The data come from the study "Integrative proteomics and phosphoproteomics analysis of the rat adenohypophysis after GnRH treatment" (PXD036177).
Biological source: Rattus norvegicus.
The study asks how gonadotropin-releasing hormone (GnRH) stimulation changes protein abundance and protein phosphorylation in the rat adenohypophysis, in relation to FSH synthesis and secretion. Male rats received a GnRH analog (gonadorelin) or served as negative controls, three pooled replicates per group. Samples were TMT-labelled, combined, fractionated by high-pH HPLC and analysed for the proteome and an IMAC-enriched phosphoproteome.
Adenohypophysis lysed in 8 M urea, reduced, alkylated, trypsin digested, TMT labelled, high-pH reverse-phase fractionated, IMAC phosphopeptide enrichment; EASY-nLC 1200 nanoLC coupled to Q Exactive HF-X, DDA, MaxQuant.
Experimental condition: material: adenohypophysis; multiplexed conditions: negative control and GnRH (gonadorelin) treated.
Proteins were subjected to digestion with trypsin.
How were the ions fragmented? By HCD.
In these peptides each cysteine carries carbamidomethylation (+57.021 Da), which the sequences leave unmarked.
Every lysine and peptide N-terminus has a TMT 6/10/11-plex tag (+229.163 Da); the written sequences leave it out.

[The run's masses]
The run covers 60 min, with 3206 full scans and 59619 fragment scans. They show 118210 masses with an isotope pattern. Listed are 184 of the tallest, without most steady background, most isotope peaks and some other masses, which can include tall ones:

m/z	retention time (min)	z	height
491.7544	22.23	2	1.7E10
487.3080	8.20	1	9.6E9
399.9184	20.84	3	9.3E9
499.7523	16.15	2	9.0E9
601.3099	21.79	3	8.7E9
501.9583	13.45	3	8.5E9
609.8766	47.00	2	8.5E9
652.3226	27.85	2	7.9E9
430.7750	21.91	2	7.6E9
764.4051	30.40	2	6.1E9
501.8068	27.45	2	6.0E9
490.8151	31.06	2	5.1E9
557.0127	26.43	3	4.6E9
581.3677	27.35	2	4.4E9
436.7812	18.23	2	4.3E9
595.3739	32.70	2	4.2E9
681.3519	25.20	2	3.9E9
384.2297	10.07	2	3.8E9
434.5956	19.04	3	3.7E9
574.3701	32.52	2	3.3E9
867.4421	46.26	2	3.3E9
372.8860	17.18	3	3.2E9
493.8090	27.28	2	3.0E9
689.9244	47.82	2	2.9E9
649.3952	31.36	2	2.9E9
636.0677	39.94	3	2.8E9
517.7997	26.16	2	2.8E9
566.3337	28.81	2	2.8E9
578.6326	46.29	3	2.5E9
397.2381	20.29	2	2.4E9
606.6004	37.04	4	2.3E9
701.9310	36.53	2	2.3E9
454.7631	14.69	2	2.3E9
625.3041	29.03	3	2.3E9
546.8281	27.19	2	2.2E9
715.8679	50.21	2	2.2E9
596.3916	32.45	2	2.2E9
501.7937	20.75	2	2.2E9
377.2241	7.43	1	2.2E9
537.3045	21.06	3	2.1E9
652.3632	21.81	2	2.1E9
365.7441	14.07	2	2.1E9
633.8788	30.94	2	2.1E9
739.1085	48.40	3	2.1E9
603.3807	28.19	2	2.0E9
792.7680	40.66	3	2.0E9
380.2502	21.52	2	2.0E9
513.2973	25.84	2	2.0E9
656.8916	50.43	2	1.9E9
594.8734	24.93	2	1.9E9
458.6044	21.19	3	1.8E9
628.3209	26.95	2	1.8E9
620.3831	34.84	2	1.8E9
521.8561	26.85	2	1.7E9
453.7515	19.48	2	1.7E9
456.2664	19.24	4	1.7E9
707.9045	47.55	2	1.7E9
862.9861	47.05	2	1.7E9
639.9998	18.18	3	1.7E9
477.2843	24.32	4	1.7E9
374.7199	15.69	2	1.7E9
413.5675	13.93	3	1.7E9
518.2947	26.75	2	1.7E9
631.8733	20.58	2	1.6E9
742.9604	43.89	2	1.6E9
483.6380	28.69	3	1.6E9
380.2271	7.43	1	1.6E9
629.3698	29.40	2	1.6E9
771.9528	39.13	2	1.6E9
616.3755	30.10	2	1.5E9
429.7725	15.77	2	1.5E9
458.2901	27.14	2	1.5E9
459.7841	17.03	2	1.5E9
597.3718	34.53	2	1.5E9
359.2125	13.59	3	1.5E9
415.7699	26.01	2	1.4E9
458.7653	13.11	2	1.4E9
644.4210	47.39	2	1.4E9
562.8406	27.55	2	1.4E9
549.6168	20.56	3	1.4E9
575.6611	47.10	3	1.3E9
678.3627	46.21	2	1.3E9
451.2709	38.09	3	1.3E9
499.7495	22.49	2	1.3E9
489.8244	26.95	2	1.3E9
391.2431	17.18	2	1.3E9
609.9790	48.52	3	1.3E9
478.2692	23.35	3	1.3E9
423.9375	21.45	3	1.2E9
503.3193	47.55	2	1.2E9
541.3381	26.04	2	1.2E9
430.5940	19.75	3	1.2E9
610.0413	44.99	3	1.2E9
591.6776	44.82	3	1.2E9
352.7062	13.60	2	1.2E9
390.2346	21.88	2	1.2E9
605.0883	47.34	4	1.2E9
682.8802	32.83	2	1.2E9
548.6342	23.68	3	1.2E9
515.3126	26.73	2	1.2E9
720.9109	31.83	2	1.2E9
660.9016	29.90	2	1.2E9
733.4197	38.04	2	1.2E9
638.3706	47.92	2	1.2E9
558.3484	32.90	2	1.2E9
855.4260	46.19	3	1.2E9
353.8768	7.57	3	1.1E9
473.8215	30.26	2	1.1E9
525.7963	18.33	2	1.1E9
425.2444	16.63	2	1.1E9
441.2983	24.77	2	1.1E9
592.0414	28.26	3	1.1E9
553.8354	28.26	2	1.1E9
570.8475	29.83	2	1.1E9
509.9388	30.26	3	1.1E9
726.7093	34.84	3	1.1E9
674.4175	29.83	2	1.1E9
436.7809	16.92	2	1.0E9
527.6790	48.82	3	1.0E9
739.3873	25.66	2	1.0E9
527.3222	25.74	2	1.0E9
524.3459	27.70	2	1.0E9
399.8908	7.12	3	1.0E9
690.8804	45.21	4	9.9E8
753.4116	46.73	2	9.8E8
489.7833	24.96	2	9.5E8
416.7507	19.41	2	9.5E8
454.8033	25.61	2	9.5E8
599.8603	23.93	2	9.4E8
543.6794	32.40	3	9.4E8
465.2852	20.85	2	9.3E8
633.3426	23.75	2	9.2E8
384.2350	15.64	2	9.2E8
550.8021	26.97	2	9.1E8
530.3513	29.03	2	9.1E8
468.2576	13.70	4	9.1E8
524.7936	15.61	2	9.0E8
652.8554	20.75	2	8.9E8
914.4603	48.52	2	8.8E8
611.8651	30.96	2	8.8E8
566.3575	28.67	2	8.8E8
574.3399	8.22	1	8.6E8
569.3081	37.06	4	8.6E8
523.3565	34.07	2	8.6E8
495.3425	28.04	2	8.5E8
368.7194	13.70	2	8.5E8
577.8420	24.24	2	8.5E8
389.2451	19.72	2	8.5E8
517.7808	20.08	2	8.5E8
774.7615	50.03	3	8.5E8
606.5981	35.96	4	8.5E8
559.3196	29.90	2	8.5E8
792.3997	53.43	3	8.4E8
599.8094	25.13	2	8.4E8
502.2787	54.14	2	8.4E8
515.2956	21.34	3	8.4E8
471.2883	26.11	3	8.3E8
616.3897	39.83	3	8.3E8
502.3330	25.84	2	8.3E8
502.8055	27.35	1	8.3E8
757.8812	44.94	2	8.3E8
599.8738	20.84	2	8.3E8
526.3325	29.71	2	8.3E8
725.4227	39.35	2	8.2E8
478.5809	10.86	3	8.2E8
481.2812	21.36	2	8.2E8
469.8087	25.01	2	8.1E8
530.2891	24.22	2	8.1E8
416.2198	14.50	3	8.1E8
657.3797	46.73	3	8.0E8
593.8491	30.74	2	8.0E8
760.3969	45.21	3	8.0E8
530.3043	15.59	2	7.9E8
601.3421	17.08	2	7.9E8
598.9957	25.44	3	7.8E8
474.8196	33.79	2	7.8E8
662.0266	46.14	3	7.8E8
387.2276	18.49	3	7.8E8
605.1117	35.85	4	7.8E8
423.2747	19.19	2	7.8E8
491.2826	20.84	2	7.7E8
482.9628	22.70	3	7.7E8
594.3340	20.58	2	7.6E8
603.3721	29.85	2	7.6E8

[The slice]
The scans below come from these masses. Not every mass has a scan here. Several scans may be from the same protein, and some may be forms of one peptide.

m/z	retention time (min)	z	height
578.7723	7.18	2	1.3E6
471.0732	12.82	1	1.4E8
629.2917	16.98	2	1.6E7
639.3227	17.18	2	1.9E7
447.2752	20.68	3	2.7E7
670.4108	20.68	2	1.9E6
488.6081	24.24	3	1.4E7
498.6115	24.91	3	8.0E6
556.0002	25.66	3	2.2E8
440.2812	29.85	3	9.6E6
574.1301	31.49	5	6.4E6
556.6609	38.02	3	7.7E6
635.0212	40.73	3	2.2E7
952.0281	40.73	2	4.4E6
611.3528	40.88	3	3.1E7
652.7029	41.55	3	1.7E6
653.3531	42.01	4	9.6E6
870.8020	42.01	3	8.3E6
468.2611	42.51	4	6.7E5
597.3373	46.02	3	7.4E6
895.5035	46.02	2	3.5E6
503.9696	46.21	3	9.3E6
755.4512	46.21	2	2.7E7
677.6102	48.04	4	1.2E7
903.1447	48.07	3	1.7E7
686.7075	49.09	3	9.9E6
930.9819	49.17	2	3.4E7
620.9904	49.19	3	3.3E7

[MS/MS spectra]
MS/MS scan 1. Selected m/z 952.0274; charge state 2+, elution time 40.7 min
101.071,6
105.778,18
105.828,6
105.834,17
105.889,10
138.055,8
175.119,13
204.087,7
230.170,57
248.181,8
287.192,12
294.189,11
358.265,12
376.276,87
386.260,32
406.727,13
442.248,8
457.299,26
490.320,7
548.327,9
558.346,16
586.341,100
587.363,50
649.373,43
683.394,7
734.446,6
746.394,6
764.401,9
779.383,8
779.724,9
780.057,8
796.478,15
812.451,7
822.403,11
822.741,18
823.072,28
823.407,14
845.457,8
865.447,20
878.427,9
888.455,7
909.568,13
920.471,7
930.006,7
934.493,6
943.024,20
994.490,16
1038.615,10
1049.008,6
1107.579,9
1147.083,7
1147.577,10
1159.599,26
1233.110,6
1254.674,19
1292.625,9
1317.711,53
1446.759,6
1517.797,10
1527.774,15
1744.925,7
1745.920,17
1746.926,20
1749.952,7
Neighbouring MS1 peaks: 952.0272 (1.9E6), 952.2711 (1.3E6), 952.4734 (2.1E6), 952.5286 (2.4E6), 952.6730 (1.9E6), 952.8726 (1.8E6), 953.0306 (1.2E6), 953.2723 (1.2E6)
Likeliest peptide: GVAEPLLETDTGDK [99%]
Assignments: 230.17 [whole tag], 287.19 [b1], 358.27 [a2], 376.28 [y1], 386.26 [b2], 457.30 [b3], 548.33 [y3], 558.35 [a4], 586.34 [b4], 649.37 [y4], 683.39 [b5], 746.39 [y5-18], 764.40 [y5], 796.48 [b6], 865.45 [y6], 909.57 [b7], 943.02 [precursor-18^2], 994.49 [y7], 1038.62 [b8], 1107.58 [y8], 1254.67 [b10], 1317.71 [y10], 1446.76 [y11], 1517.80 [y12], 1527.77 [b13]

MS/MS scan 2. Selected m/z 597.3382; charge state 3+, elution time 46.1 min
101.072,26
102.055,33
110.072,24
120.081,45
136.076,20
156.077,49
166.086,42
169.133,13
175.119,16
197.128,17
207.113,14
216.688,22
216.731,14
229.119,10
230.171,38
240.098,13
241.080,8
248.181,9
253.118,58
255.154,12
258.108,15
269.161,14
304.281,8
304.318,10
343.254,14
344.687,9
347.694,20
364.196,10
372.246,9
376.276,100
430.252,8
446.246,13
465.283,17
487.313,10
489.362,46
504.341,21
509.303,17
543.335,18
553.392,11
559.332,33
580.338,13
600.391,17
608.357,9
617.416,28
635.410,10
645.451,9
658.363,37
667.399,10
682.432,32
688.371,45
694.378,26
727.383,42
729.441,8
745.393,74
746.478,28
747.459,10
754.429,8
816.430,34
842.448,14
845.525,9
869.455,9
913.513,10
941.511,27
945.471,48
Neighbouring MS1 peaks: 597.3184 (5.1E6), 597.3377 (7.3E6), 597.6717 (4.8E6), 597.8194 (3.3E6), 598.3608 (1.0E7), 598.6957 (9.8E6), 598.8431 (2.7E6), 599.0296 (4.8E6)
Likeliest peptide: TDLEQEVEQLK [99%]
Assignments: 101.07 [imm(Q)], 102.06 [imm(E)], 230.17 [whole tag], 376.28 [y1], 446.25 [b2], 489.36 [y2], 559.33 [b3], 600.39 [y3-17], 617.42 [y3], 688.37 [b4], 729.44 [y4-17], 816.43 [b5], 845.53 [y5], 945.47 [b6]

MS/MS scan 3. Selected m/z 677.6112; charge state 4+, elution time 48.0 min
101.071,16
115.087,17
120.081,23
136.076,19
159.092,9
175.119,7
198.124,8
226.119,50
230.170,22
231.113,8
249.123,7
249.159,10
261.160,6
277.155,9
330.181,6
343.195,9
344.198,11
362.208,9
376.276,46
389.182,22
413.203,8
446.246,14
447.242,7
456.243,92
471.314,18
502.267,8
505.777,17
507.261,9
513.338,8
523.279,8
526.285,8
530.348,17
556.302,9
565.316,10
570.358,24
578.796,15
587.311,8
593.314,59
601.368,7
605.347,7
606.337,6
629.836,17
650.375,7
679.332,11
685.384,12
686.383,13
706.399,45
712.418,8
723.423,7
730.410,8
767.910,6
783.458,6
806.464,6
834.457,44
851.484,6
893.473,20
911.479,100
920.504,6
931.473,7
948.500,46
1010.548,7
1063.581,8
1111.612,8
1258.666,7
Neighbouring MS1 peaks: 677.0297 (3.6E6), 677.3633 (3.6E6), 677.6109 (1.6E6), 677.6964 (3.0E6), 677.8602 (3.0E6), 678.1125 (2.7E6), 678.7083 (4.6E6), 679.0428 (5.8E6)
Likeliest peptide: DTFLQNPQYIFTVPEDGHK [99%]
Assignments: 101.07 [imm(Q)], 120.08 [imm(F)], 136.08 [imm(Y)], 198.12 [int(PQ-28)], 226.12 [int(PQ)], 230.17 [whole tag], 231.11 [int(TF-18)], 249.12 [int(TF)], 249.16 [int(YI-28)], 261.16 [int(FL)], 277.16 [int(YI)], 343.20 [y4^2], 344.20 [int(TFL-18)], 362.21 [int(TFL)], 376.28 [y1], 389.18 [int(PQY)], 446.25 [b2], 447.24 [y6-18^2], 456.24 [y6^2], 502.27 [int(PQYI)], 505.78 [y7^2], 513.34 [y2], 556.30 [y8^2], 565.32 [a3], 570.36 [y3], 587.31 [y13^3], 593.31 [b3], 629.84 [y9^2], 685.38 [y4], 686.38 [y10^2], 706.40 [b4], 767.91 [y11^2], 806.46 [a5], 834.46 [b5], 893.47 [y6-18], 911.48 [y6], 920.50 [a6], 931.47 [b6-17], 948.50 [b6], 1010.55 [y7], 1258.67 [y9]

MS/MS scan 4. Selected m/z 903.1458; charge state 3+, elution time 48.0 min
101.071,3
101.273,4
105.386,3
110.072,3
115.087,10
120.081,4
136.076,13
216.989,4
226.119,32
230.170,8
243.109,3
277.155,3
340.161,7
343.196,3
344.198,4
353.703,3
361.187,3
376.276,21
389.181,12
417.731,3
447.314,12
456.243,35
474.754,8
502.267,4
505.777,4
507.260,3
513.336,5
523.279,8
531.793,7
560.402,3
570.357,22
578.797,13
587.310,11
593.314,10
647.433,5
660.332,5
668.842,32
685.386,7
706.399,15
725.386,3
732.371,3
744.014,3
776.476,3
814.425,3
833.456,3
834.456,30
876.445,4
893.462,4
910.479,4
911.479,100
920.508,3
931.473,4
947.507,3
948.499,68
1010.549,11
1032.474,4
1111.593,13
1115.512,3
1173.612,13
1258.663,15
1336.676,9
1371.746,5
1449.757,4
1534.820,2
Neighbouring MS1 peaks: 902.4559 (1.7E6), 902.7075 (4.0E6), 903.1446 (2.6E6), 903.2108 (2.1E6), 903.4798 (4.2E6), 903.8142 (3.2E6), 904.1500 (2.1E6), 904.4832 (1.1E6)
The same neutral mass as scan 3, in a different charge state and at about the same time. The peaks in common include that scan's y3, y4, y4^2, y6, y6^2, y7, y7^2 and y9.
Likeliest peptide: DTFLQNPQYIFTVPEDGHK [99%]
Assignments: 101.07 [imm(Q)], 110.07 [imm(H)], 120.08 [imm(F)], 136.08 [imm(Y)], 226.12 [int(PQ)], 230.17 [whole tag], 243.11 [int(QN)], 277.16 [int(YI)], 340.16 [int(QNP)], 343.20 [y4^2], 376.28 [y1], 389.18 [int(PQY)], 456.24 [y6^2], 502.27 [int(PQYI)], 505.78 [y7^2], 513.34 [y2], 570.36 [y3], 593.31 [b3], 685.39 [y4], 706.40 [b4], 814.43 [y5], 834.46 [b5], 893.46 [y6-18], 911.48 [y6], 920.51 [a6], 931.47 [b6-17], 948.50 [b6], 1010.55 [y7], 1111.59 [y8], 1173.61 [b8], 1258.66 [y9], 1336.68 [b9], 1371.75 [y10], 1449.76 [b10], 1534.82 [y11]

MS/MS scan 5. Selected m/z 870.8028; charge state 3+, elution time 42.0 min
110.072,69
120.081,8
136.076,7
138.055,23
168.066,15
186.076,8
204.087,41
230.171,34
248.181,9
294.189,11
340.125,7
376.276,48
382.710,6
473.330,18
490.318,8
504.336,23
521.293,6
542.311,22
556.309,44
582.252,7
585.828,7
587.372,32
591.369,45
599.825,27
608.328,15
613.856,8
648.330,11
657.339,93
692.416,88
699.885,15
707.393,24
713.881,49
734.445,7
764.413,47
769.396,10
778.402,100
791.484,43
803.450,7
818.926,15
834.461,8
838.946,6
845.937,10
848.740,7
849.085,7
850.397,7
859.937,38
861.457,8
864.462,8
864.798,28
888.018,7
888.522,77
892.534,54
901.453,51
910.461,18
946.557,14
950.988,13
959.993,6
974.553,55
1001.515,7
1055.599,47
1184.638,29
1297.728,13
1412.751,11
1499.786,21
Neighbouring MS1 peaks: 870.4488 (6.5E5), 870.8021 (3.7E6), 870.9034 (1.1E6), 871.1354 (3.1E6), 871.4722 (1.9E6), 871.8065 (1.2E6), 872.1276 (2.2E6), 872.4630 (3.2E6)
Likeliest peptide: GAYSVGPLHSDLEYTVTSQK [99%]
Assignments: 110.07 [imm(H)], 136.08 [imm(Y)], 230.17 [whole tag], 340.13 [int(HSD)], 376.28 [y1], 504.34 [y2], 521.29 [b3], 556.31 [b9^2], 591.37 [y3], 599.83 [b10^2], 608.33 [b4], 648.33 [b11-18^2], 657.34 [b11^2], 692.42 [y4], 707.39 [b5], 713.88 [b12^2], 764.41 [b6], 769.40 [b13-18^2], 778.40 [b13^2], 791.48 [y5], 818.93 [y12^2], 859.94 [b14^2], 864.80 [precursor-18^3], 892.53 [y6], 901.45 [b15-18^2], 910.46 [b15^2], 946.56 [a8], 950.99 [b16-18^2], 959.99 [b16^2], 974.55 [b8], 1001.52 [b17-18^2], 1055.60 [y7], 1184.64 [y8], 1297.73 [y9], 1412.75 [y10], 1499.79 [y11]

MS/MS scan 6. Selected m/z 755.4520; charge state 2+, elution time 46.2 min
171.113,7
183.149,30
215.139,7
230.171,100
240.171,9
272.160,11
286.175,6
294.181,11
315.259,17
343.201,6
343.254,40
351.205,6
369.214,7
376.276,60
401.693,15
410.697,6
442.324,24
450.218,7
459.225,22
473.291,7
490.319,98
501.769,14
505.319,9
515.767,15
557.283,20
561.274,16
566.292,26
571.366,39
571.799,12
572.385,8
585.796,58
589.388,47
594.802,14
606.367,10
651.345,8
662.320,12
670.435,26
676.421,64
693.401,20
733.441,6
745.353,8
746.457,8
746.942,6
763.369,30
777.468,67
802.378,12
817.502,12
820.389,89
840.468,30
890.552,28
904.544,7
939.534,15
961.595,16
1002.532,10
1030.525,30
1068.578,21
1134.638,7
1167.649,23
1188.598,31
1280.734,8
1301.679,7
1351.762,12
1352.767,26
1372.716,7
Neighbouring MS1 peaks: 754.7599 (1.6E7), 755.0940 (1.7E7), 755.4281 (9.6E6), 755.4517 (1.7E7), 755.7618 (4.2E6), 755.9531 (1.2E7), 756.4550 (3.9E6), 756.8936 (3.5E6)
Likeliest peptide: LVEVFSTEK [99%]
Assignments: 230.17 [whole tag], 315.26 [a1], 343.25 [b1], 376.28 [y1], 442.32 [b2], 505.32 [y2], 571.37 [b3], 606.37 [y3], 670.44 [b4], 693.40 [y4], 746.94 [precursor-17^2], 817.50 [b5], 840.47 [y5], 904.54 [b6], 939.53 [y6], 1068.58 [y7], 1167.65 [y8]
Likely interfering peptide: SEDTTGPITGLALTSVNK (3+), giving 490.32 [y2], 561.27 [b3], 589.39 [y3], 662.32 [b4], 676.42 [y4], 763.37 [b5], 777.47 [y5], 820.39 [b6], 890.55 [y6], 961.60 [y7], 1030.53 [b8], 1188.60 [b10], 1301.68 [b11], 1372.72 [b12]

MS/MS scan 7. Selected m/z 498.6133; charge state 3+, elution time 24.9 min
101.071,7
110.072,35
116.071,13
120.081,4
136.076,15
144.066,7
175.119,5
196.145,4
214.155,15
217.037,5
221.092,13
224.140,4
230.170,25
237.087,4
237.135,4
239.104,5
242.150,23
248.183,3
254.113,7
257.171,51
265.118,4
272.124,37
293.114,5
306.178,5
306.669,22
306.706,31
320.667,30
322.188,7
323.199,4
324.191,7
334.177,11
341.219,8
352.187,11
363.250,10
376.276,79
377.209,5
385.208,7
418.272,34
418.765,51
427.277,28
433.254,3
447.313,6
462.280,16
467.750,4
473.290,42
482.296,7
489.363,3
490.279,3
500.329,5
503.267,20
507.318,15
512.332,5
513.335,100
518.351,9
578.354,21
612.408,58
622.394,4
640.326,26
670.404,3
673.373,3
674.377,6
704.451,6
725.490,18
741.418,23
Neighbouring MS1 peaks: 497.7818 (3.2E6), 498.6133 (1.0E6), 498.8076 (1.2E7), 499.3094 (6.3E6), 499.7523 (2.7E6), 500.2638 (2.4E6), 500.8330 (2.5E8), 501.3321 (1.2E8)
Likeliest peptide: DTGHIYAMK [99%]
Assignments: 110.07 [imm(H)], 136.08 [imm(Y)], 230.17 [whole tag], 320.67 [b4^2], 376.28 [y1], 377.21 [b5^2], 503.27 [b3], 507.32 [y2], 578.35 [y3], 640.33 [b4], 741.42 [y4]

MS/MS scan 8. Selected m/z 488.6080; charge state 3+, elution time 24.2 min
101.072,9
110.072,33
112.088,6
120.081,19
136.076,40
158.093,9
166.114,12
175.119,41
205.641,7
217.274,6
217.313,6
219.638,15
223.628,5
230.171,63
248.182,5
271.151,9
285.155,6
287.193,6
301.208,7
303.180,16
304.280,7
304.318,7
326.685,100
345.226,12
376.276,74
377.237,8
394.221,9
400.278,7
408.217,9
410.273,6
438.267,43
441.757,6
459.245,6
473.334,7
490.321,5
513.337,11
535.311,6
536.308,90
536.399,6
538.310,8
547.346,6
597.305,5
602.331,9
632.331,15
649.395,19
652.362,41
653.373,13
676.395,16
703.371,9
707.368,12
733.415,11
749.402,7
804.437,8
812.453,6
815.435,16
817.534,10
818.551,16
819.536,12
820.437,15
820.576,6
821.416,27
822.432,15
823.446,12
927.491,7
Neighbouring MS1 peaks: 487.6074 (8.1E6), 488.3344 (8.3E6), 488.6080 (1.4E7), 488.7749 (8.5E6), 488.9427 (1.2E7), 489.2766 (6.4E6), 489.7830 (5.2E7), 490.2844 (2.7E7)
Likeliest peptide: AHVDYICK [99%]
Assignments: 110.07 [imm(H)], 136.08 [imm(Y)], 219.64 [b2^2], 230.17 [whole tag], 301.21 [b1], 326.69 [b4^2], 376.28 [y1], 408.22 [b5^2], 410.27 [a2], 438.27 [b2], 536.31 [y2], 649.40 [y3], 652.36 [b4], 812.45 [y4], 815.44 [b5], 927.49 [y5]

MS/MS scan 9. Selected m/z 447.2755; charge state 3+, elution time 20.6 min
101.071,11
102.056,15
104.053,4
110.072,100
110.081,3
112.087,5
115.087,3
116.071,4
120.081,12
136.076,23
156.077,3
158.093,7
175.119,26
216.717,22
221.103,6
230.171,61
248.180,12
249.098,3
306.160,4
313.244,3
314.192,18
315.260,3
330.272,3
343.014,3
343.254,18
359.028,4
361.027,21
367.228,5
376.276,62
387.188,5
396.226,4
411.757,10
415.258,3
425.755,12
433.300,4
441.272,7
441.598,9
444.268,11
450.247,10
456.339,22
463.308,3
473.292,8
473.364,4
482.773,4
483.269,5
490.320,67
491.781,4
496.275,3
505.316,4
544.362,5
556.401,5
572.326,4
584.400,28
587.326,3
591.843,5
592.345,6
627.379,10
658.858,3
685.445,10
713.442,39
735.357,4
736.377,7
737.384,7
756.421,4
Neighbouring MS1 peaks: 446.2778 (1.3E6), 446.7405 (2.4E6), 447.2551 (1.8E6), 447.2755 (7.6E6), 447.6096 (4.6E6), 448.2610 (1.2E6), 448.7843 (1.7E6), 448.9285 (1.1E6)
Likeliest peptide: LLQEHNK [99%]
Assignments: 101.07 [imm(Q)], 102.06 [imm(E)], 110.07 [imm(H)], 230.17 [whole tag], 314.19 [y3^2], 315.26 [a1], 343.25 [b1], 376.28 [y1], 425.76 [b5^2], 441.27 [precursor-18^3], 441.60 [precursor-17^3], 456.34 [b2], 473.29 [y2-17], 482.77 [b6^2], 490.32 [y2], 556.40 [a3], 584.40 [b3], 627.38 [y3], 685.45 [a4], 713.44 [b4], 756.42 [y4]

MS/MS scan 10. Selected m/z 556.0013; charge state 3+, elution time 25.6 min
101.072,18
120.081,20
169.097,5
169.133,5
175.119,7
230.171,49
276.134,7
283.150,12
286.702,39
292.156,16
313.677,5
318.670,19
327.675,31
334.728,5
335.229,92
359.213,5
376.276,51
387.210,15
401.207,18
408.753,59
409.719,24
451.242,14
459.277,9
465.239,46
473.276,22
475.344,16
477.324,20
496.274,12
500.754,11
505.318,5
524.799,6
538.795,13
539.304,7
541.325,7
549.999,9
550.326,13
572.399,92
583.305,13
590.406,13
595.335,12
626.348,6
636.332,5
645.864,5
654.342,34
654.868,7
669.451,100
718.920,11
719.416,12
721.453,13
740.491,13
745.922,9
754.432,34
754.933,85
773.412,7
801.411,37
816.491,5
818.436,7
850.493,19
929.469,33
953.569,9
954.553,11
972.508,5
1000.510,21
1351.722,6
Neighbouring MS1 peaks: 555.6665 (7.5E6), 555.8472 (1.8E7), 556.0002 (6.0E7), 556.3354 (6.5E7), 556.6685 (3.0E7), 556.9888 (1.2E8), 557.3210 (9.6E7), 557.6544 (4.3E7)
Likeliest peptide: NKDEMLTK [99%]
Assignments: 230.17 [whole tag], 286.70 [y3-18^2], 376.28 [y1], 408.75 [b3^2], 473.28 [b4^2], 477.32 [y2], 538.80 [b5^2], 550.00 [precursor-18^3], 550.33 [precursor-17^3], 572.40 [y3-18], 590.41 [y3], 595.34 [b6^2], 645.86 [b7^2], 721.45 [y4], 816.49 [b3], 850.49 [y5]
Likely interfering peptide: EHSAFQAPPVK (3+), giving 475.34 [y2], 496.27 [b2], 583.31 [b3], 654.34 [b4], 669.45 [y4], 740.49 [y5], 801.41 [b5], 929.47 [b6], 1000.51 [b7]

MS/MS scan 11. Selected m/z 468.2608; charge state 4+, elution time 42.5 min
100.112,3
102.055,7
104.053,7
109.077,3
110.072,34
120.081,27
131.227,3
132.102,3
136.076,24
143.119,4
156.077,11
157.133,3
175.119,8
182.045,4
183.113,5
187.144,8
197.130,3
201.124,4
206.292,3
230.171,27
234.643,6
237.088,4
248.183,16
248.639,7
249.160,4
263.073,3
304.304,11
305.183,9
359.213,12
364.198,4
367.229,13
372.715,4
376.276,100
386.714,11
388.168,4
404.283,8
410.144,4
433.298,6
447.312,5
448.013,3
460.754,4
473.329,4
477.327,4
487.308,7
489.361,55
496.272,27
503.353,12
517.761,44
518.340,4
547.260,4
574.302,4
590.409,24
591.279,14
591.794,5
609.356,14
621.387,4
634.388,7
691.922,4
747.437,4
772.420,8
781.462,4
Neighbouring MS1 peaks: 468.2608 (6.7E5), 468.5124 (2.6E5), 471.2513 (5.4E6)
Likeliest peptide: EHLYFDM[+15.9949]VTIK [99%]
Assignments: 102.06 [imm(E)], 104.05 [imm(M)], 110.07 [imm(H)], 120.08 [imm(F)], 136.08 [imm(Y)], 183.11 [int(VT-18)], 201.12 [int(VT)], 230.17 [whole tag], 248.64 [b2^2], 305.18 [b3^2], 359.21 [b1], 376.28 [y1], 386.71 [b4^2], 489.36 [y2], 496.27 [b2], 517.76 [b6^2], 590.41 [y3], 591.28 [b7^2], 609.36 [b3], 772.42 [b4]

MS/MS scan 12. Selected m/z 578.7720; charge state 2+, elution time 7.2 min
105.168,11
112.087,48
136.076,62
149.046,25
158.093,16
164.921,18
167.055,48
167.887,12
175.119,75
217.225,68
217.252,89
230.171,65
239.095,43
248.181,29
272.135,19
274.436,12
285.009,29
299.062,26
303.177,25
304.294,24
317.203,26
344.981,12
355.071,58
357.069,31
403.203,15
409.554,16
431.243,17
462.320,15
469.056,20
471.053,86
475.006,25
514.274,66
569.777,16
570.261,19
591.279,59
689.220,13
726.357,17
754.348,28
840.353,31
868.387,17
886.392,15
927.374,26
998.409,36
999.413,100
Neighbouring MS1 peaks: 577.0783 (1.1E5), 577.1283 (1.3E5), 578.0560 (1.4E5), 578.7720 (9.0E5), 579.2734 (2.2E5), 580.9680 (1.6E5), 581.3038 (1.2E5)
Likeliest peptide: SGGCYNNR [99%]
Assignments: 112.09 [imm(R-17)], 136.08 [imm(Y)], 158.09 [y1-17], 175.12 [y1], 230.17 [whole tag], 272.14 [y2-17], 317.20 [b1], 403.20 [y3], 431.24 [b3], 569.78 [precursor-18^2], 570.26 [precursor-17^2], 591.28 [b4], 754.35 [b5], 840.35 [y7], 868.39 [b6]

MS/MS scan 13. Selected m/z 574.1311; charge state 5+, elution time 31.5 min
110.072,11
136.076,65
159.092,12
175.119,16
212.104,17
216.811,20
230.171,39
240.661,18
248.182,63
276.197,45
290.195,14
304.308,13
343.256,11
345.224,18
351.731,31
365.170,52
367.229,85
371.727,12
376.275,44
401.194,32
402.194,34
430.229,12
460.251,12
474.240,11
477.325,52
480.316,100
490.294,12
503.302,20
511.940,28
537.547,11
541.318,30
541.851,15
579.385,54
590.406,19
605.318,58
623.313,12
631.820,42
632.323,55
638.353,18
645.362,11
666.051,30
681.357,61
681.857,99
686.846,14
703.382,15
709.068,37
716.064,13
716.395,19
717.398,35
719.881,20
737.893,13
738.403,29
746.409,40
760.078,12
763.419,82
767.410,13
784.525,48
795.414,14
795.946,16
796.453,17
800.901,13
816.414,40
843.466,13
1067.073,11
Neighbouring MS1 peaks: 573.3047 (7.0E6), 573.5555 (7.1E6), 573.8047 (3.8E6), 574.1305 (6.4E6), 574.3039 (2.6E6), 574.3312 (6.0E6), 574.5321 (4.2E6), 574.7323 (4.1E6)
Against scan 10, this peptide measures about 1200.64 Da heavier. The peaks in common include scan 10's y1, y2 and y3.
Likeliest peptide: HLVYESDKNKDEMLTK [99%]
Assignments: 110.07 [imm(H)], 136.08 [imm(Y)], 230.17 [whole tag], 240.66 [b2^2], 290.20 [b3^2], 367.23 [b1], 371.73 [b4^2], 376.28 [y1], 477.33 [y2], 480.32 [b2], 579.39 [b3], 590.41 [y3], 666.05 [y11^3], 709.07 [y12^3], 716.06 [b12^3], 716.40 [b12^3+i], 763.42 [y13^3]

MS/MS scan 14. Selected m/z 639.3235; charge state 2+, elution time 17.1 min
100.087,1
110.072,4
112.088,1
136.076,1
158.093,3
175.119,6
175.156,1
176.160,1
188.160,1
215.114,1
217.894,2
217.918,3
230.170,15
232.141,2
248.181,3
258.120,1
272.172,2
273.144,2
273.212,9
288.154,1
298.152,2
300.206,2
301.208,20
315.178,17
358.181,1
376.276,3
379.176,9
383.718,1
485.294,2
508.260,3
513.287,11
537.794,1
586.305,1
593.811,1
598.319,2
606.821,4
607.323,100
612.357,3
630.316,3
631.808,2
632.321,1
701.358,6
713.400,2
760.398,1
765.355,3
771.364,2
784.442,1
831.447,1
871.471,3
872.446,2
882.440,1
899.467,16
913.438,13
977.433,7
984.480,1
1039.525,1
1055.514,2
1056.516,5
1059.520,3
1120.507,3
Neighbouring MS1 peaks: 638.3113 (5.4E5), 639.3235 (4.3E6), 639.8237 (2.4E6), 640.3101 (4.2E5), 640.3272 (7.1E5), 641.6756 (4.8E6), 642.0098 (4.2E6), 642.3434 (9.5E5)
Likeliest peptide: APDVTADM[+15.9949]GR [99%]
Assignments: 112.09 [imm(R-17)], 158.09 [y1-17], 175.12 [y1], 215.11 [y2-17], 230.17 [whole tag], 232.14 [y2], 273.21 [a1], 301.21 [b1], 315.18 [y3-64], 379.18 [y3], 485.29 [a3], 513.29 [b3], 607.32 [precursor-64^2], 612.36 [b4], 630.32 [precursor-18^2], 701.36 [y7-64], 713.40 [b5], 765.36 [y7], 784.44 [b6], 871.47 [a7], 899.47 [b7], 913.44 [y9-64], 977.43 [y9], 1039.53 [b9-64]

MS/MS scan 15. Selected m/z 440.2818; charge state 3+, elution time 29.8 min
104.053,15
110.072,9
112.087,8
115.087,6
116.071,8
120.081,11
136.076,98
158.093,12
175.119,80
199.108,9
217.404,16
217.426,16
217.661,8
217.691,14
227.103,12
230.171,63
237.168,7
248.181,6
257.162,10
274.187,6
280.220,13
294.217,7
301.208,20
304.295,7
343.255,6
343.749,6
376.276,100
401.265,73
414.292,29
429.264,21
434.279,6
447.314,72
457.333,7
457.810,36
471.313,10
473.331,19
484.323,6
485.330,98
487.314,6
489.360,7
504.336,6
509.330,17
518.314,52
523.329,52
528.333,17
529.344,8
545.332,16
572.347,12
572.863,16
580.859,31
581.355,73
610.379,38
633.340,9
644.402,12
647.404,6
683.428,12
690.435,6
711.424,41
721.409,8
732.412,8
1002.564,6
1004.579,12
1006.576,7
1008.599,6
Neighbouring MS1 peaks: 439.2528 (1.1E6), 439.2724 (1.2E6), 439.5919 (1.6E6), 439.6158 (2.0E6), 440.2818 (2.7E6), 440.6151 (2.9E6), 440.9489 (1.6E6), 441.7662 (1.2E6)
Likeliest peptide: KVDLMVR [99%]
Assignments: 104.05 [imm(M)], 112.09 [imm(R-17)], 158.09 [y1-17], 175.12 [y1], 230.17 [whole tag], 257.16 [y2-17], 274.19 [y2], 294.22 [b1^2], 343.75 [b2^2], 401.27 [b3^2], 434.28 [precursor-18^3], 457.81 [b4^2], 518.31 [y4], 523.33 [b5^2], 572.86 [b6^2], 633.34 [y5], 732.41 [y6]

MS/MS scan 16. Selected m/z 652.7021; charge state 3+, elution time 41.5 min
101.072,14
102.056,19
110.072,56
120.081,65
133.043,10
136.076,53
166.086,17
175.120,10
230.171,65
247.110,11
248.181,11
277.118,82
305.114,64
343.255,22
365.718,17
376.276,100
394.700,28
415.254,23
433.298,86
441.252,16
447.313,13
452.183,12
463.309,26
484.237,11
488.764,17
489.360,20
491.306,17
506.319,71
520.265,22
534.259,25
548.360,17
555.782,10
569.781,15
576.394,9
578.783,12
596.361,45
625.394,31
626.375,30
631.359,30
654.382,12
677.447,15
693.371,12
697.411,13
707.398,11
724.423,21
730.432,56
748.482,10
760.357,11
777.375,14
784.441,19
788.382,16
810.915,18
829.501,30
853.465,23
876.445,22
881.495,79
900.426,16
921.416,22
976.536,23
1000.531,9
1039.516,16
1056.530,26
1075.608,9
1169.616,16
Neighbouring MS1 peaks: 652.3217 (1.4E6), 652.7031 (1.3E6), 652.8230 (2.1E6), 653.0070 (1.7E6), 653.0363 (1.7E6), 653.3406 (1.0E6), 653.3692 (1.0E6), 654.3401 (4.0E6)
Likeliest peptide: ISSNVVM[+15.9949]VPSAYSK [99%]
Assignments: 136.08 [imm(Y)], 230.17 [whole tag], 343.26 [b1], 376.28 [y1], 441.25 [y6^2], 463.31 [y2], 626.38 [y3], 631.36 [b4], 697.41 [y4], 730.43 [b5], 784.44 [y5], 829.50 [b6], 881.50 [y6], 976.54 [b7], 1075.61 [b8]

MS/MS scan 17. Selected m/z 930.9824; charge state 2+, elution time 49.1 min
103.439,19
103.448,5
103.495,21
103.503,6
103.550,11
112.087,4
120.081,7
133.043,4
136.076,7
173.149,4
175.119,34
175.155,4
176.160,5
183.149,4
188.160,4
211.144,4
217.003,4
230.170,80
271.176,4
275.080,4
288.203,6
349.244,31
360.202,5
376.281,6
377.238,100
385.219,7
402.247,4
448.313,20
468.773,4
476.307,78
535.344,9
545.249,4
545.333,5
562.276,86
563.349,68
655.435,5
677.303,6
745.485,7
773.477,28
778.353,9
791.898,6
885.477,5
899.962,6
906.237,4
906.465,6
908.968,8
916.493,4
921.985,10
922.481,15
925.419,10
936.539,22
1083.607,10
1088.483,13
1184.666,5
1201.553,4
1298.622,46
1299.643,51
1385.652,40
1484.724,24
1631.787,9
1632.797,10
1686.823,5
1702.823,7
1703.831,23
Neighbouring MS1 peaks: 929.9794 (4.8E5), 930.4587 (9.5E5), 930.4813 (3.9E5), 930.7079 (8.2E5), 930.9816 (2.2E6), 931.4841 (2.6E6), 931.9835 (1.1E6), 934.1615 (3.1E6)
Likeliest peptide: FVSPIYFTDCNLR [99%]
Assignments: 112.09 [imm(R-17)], 120.08 [imm(F)], 133.04 [imm(C(cam))], 136.08 [imm(Y)], 175.12 [y1], 183.15 [int(PI-28)], 211.14 [int(PI)], 230.17 [whole tag], 271.18 [y2-17], 275.08 [int(CN)], 288.20 [y2], 349.24 [a1], 377.24 [b1], 385.22 [y3-17], 402.25 [y3], 448.31 [a2], 476.31 [b2], 535.34 [a3], 545.25 [y4-17], 545.33 [b3-18], 562.28 [y4], 677.30 [y5], 745.49 [a5], 773.48 [b5], 778.35 [y6], 925.42 [y7], 936.54 [b6], 1083.61 [b7], 1088.48 [y8], 1184.67 [b8], 1298.62 [y10], 1385.65 [y11], 1484.72 [y12]

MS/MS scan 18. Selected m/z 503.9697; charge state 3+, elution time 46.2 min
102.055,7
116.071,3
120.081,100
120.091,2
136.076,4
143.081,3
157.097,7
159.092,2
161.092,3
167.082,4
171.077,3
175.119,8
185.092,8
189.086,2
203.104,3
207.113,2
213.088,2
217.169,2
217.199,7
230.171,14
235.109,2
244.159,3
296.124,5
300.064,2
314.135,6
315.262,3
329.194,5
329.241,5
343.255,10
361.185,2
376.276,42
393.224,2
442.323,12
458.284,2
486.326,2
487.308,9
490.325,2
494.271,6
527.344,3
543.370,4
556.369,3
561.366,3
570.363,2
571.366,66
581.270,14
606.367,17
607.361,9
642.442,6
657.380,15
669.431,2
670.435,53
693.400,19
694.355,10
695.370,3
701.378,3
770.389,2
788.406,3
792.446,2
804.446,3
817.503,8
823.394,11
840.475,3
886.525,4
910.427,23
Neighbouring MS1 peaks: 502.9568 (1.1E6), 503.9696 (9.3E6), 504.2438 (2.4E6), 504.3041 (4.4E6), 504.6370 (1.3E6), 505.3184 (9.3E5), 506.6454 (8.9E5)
The same neutral mass as scan 6, in a different charge state and at about the same time. Recurring here: that scan's b2, b3, b4, b5, y1, y3, y4 and y5.
Likeliest peptide: LVEVFSTEK [99%]
Assignments: 102.06 [imm(E)], 120.08 [imm(F)], 161.09 [int(ST-28)], 171.08 [int(ST-18)], 189.09 [int(ST)], 207.11 [int(FS-28)], 230.17 [whole tag], 235.11 [int(FS)], 244.16 [y2-18^2], 315.26 [a1], 343.26 [b1], 376.28 [y1], 442.32 [b2], 487.31 [y2-18], 543.37 [a3], 571.37 [b3], 606.37 [y3], 642.44 [a4], 670.44 [b4], 693.40 [y4], 817.50 [b5], 840.48 [y5], 886.53 [b6-18]

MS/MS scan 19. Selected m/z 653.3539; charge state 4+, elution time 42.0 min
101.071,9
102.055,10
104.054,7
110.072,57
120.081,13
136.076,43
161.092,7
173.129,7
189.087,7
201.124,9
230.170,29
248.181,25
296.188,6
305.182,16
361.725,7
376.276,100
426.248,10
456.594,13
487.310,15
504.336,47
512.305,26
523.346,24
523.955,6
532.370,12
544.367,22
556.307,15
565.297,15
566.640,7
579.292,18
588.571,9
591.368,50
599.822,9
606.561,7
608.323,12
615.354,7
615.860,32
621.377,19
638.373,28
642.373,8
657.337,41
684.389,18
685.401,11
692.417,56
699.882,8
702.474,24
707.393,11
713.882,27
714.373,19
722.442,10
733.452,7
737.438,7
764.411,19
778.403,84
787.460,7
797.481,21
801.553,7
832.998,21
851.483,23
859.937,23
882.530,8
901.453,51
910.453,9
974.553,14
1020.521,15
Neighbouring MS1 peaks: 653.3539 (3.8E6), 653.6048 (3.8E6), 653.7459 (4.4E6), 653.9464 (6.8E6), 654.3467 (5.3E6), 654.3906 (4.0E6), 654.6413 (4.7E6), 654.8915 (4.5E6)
The same neutral mass as scan 5, at another charge and at about the same time. The peaks in common include that scan's b12^2, b13^2, b14^2, b15^2, y1, y2, y3 and y4.
Likeliest peptide: GAYSVGPLHSDLEYTVTSQK [99%]
Assignments: 101.07 [imm(Q)], 102.06 [imm(E)], 110.07 [imm(H)], 136.08 [imm(Y)], 161.09 [int(TS-28)], 173.13 [int(TV-28)], 189.09 [int(TS)], 201.12 [int(TV)], 230.17 [whole tag], 296.19 [y3^2], 376.28 [y1], 487.31 [y2-17], 504.34 [y2], 556.31 [b9^2], 591.37 [y3], 599.82 [b10^2], 608.32 [b4], 657.34 [b11^2], 692.42 [y4], 707.39 [b5], 713.88 [b12^2], 764.41 [b6], 778.40 [b13^2], 859.94 [b14^2], 901.45 [b15-18^2], 910.45 [b15^2], 974.55 [b8]

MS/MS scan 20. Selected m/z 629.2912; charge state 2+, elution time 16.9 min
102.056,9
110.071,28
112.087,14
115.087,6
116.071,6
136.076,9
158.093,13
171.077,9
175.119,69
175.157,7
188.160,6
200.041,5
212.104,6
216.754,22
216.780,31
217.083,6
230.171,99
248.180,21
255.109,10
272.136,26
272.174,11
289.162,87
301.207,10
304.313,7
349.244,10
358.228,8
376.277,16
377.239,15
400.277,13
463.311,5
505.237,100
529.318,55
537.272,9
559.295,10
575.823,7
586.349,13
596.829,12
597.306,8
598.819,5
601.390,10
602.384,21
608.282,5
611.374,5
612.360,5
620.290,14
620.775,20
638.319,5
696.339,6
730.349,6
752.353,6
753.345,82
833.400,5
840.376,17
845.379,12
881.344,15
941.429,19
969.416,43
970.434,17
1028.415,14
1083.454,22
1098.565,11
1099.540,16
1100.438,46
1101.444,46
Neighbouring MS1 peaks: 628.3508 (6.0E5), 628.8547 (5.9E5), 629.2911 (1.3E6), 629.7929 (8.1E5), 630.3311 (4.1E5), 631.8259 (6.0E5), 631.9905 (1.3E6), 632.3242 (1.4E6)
Likeliest peptide: FCTDSENR [99%]
Assignments: 102.06 [imm(E)], 112.09 [imm(R-17)], 158.09 [y1-17], 175.12 [y1], 217.08 [int(TD)], 230.17 [whole tag], 272.14 [y2-17], 289.16 [y2], 349.24 [a1], 377.24 [b1], 505.24 [y4], 537.27 [b2], 620.29 [precursor-18^2], 620.78 [precursor-17^2], 638.32 [b3], 753.35 [b4], 840.38 [b5], 881.34 [y7], 941.43 [a6], 969.42 [b6], 1083.45 [b7]

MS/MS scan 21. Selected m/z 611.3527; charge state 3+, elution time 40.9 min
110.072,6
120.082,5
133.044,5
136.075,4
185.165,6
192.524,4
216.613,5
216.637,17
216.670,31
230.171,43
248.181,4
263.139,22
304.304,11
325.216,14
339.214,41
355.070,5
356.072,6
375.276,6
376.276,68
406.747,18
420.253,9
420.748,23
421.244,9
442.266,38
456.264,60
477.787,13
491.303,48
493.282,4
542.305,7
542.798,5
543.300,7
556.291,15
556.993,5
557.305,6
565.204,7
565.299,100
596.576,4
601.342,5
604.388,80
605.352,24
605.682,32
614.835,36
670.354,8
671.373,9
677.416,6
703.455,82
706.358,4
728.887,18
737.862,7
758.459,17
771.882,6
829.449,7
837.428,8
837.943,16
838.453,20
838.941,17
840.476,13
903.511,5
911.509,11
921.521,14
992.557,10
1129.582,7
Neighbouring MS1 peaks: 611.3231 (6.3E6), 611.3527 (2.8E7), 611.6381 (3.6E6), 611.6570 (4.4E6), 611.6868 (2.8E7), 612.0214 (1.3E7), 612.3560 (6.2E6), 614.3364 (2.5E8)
Likeliest peptide: no confident match

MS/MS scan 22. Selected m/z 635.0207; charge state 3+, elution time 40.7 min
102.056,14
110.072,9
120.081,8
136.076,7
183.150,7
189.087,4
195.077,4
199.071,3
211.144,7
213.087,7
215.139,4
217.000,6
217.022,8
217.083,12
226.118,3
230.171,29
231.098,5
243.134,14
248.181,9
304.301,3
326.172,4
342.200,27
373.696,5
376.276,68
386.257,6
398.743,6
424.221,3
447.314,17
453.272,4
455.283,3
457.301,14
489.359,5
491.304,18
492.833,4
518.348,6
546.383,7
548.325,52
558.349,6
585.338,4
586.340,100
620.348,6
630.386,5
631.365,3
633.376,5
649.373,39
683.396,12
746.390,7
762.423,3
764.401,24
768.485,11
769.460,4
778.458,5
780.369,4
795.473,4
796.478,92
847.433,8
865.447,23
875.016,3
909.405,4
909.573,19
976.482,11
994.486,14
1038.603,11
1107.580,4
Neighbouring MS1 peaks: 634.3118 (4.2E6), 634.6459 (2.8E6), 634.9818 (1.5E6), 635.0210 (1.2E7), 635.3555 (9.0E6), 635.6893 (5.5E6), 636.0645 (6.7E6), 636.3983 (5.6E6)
The same neutral mass as scan 1, at another charge and at about the same time. Recurring here: that scan's b8, y1, y3, y4, y5, y6, y7 and y8.
Likeliest peptide: GVAEPLLETDTGDK [99%]
Assignments: 102.06 [imm(E)], 183.15 [int(PL-28)], 189.09 [int(TD-28)], 199.07 [int(TD-18)], 211.14 [int(PL)], 213.09 [int(ET-18)], 215.14 [int(LE-28)], 217.08 [int(TD)], 230.17 [whole tag], 231.10 [int(ET)], 243.13 [int(LE)], 373.70 [y5-18^2], 376.28 [y1], 386.26 [b2], 424.22 [y6-18^2], 453.27 [int(EPLL)], 457.30 [b3], 491.30 [y2], 548.33 [y3], 558.35 [a4], 586.34 [b4], 631.37 [y4-18], 649.37 [y4], 683.40 [b5], 746.39 [y5-18], 764.40 [y5], 768.49 [a6], 796.48 [b6], 847.43 [y6-18], 865.45 [y6], 976.48 [y7-18], 994.49 [y7], 1038.60 [b8], 1107.58 [y8]

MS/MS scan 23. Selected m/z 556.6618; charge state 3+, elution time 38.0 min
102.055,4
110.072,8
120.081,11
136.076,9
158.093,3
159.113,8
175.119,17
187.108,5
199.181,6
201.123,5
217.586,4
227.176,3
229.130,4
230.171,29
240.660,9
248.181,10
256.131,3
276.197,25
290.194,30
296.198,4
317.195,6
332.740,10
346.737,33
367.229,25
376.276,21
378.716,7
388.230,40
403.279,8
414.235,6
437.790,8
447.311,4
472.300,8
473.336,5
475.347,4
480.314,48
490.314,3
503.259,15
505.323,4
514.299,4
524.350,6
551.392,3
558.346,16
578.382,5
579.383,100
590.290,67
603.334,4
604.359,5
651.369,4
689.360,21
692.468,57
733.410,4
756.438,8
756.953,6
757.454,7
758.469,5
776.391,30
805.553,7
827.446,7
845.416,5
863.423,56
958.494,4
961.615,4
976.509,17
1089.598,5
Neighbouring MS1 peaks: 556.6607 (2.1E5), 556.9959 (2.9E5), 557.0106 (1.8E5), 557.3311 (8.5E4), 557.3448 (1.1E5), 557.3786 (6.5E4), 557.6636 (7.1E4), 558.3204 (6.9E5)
Likeliest peptide: HLVILSSVSDAAAR [99%]
Assignments: 110.07 [imm(H)], 158.09 [y1-17], 159.11 [int(SV-28)], 175.12 [y1], 187.11 [int(SV)], 199.18 [int(IL-28)], 201.12 [int(LS)], 227.18 [int(IL)], 229.13 [y2-17], 230.17 [whole tag], 240.66 [b2^2], 290.19 [b3^2], 317.20 [y3], 346.74 [b4^2], 367.23 [b1], 388.23 [y4], 403.28 [b5^2], 437.79 [b6-18^2], 480.31 [b2], 490.31 [b7^2], 503.26 [y5], 551.39 [a3], 579.38 [b3], 590.29 [y6], 689.36 [y7], 692.47 [b4], 776.39 [y8], 805.55 [b5], 845.42 [y9-18], 863.42 [y9], 958.49 [y10-18], 976.51 [y10], 1089.60 [y11]

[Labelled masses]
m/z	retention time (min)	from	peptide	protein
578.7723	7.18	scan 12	SGGCYNNR	Capn6
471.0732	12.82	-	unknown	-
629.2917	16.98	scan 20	FCTDSENR	Stk38l
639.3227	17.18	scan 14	APDVTADM[+15.9949]GR	Man2c1
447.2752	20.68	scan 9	LLQEHNK	Optn
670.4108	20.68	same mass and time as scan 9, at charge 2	LLQEHNK	Optn
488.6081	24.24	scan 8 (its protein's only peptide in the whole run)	AHVDYICK	Zc3hav1 (rests on one peptide)
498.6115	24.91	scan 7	DTGHIYAMK	Stk38l
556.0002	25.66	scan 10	NKDEMLTK	Rcn1
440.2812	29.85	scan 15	KVDLMVR	Man2b1
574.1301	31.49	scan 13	HLVYESDKNKDEMLTK	Rcn1
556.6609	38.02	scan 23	HLVILSSVSDAAAR	Man2b1
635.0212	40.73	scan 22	GVAEPLLETDTGDK	Man2b1
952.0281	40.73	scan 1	GVAEPLLETDTGDK	Man2b1
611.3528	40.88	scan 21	unknown	-
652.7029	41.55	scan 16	ISSNVVM[+15.9949]VPSAYSK	Man2b1
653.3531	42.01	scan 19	GAYSVGPLHSDLEYTVTSQK	Nomo1
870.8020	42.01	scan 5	GAYSVGPLHSDLEYTVTSQK	Nomo1
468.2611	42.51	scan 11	EHLYFDM[+15.9949]VTIK	Nomo1
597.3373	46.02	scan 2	TDLEQEVEQLK	Optn
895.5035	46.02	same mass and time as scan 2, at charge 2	TDLEQEVEQLK	Optn
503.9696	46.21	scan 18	LVEVFSTEK	Capn6
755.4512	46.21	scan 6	LVEVFSTEK	Capn6
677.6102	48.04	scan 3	DTFLQNPQYIFTVPEDGHK	Capn6
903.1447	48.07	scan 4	DTFLQNPQYIFTVPEDGHK	Capn6
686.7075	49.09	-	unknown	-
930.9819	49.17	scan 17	FVSPIYFTDCNLR	Man2c1
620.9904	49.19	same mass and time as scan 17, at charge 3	FVSPIYFTDCNLR	Man2c1

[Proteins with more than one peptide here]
- Scans 1, 15, 16, 22 and 23: 4 peptides of Alpha-mannosidase (Man2b1, F7FG85). These scans cover residues 532-538, 556-569, 835-848 and 853-866 of its 1020 residues.
- Scans 2 and 9: 2 peptides of Optineurin (Optn, Q8R5M4). These scans cover residues 134-144 and 400-406 of its 585 residues.
- Scans 3, 4, 6, 12 and 18: 3 peptides of Calpain-6 (Capn6, O88501). These scans cover residues 268-276 and 371-397 of its 641 residues.
- Scans 5, 11 and 19: 2 peptides of Nodal modulator 1 (Nomo1, D3ZSA9). These scans cover residues 374-384 and 828-847 of its 1230 residues.
- Scans 7 and 20: 2 peptides of non-specific serine/threonine protein kinase (Stk38l, A0ABK0LVI7). These scans cover residues 120-128 and 370-377 of its 473 residues.
- Scans 10 and 13: 2 peptides of Reticulocalbin-1 (Rcn1, D3ZUB0). These scans cover residues 281-296 of its 325 residues.
- Scans 14 and 17: 2 peptides of Alpha-mannosidase 2C1 (Man2c1, P21139). These scans cover residues 20-32 and 892-901 of its 1040 residues.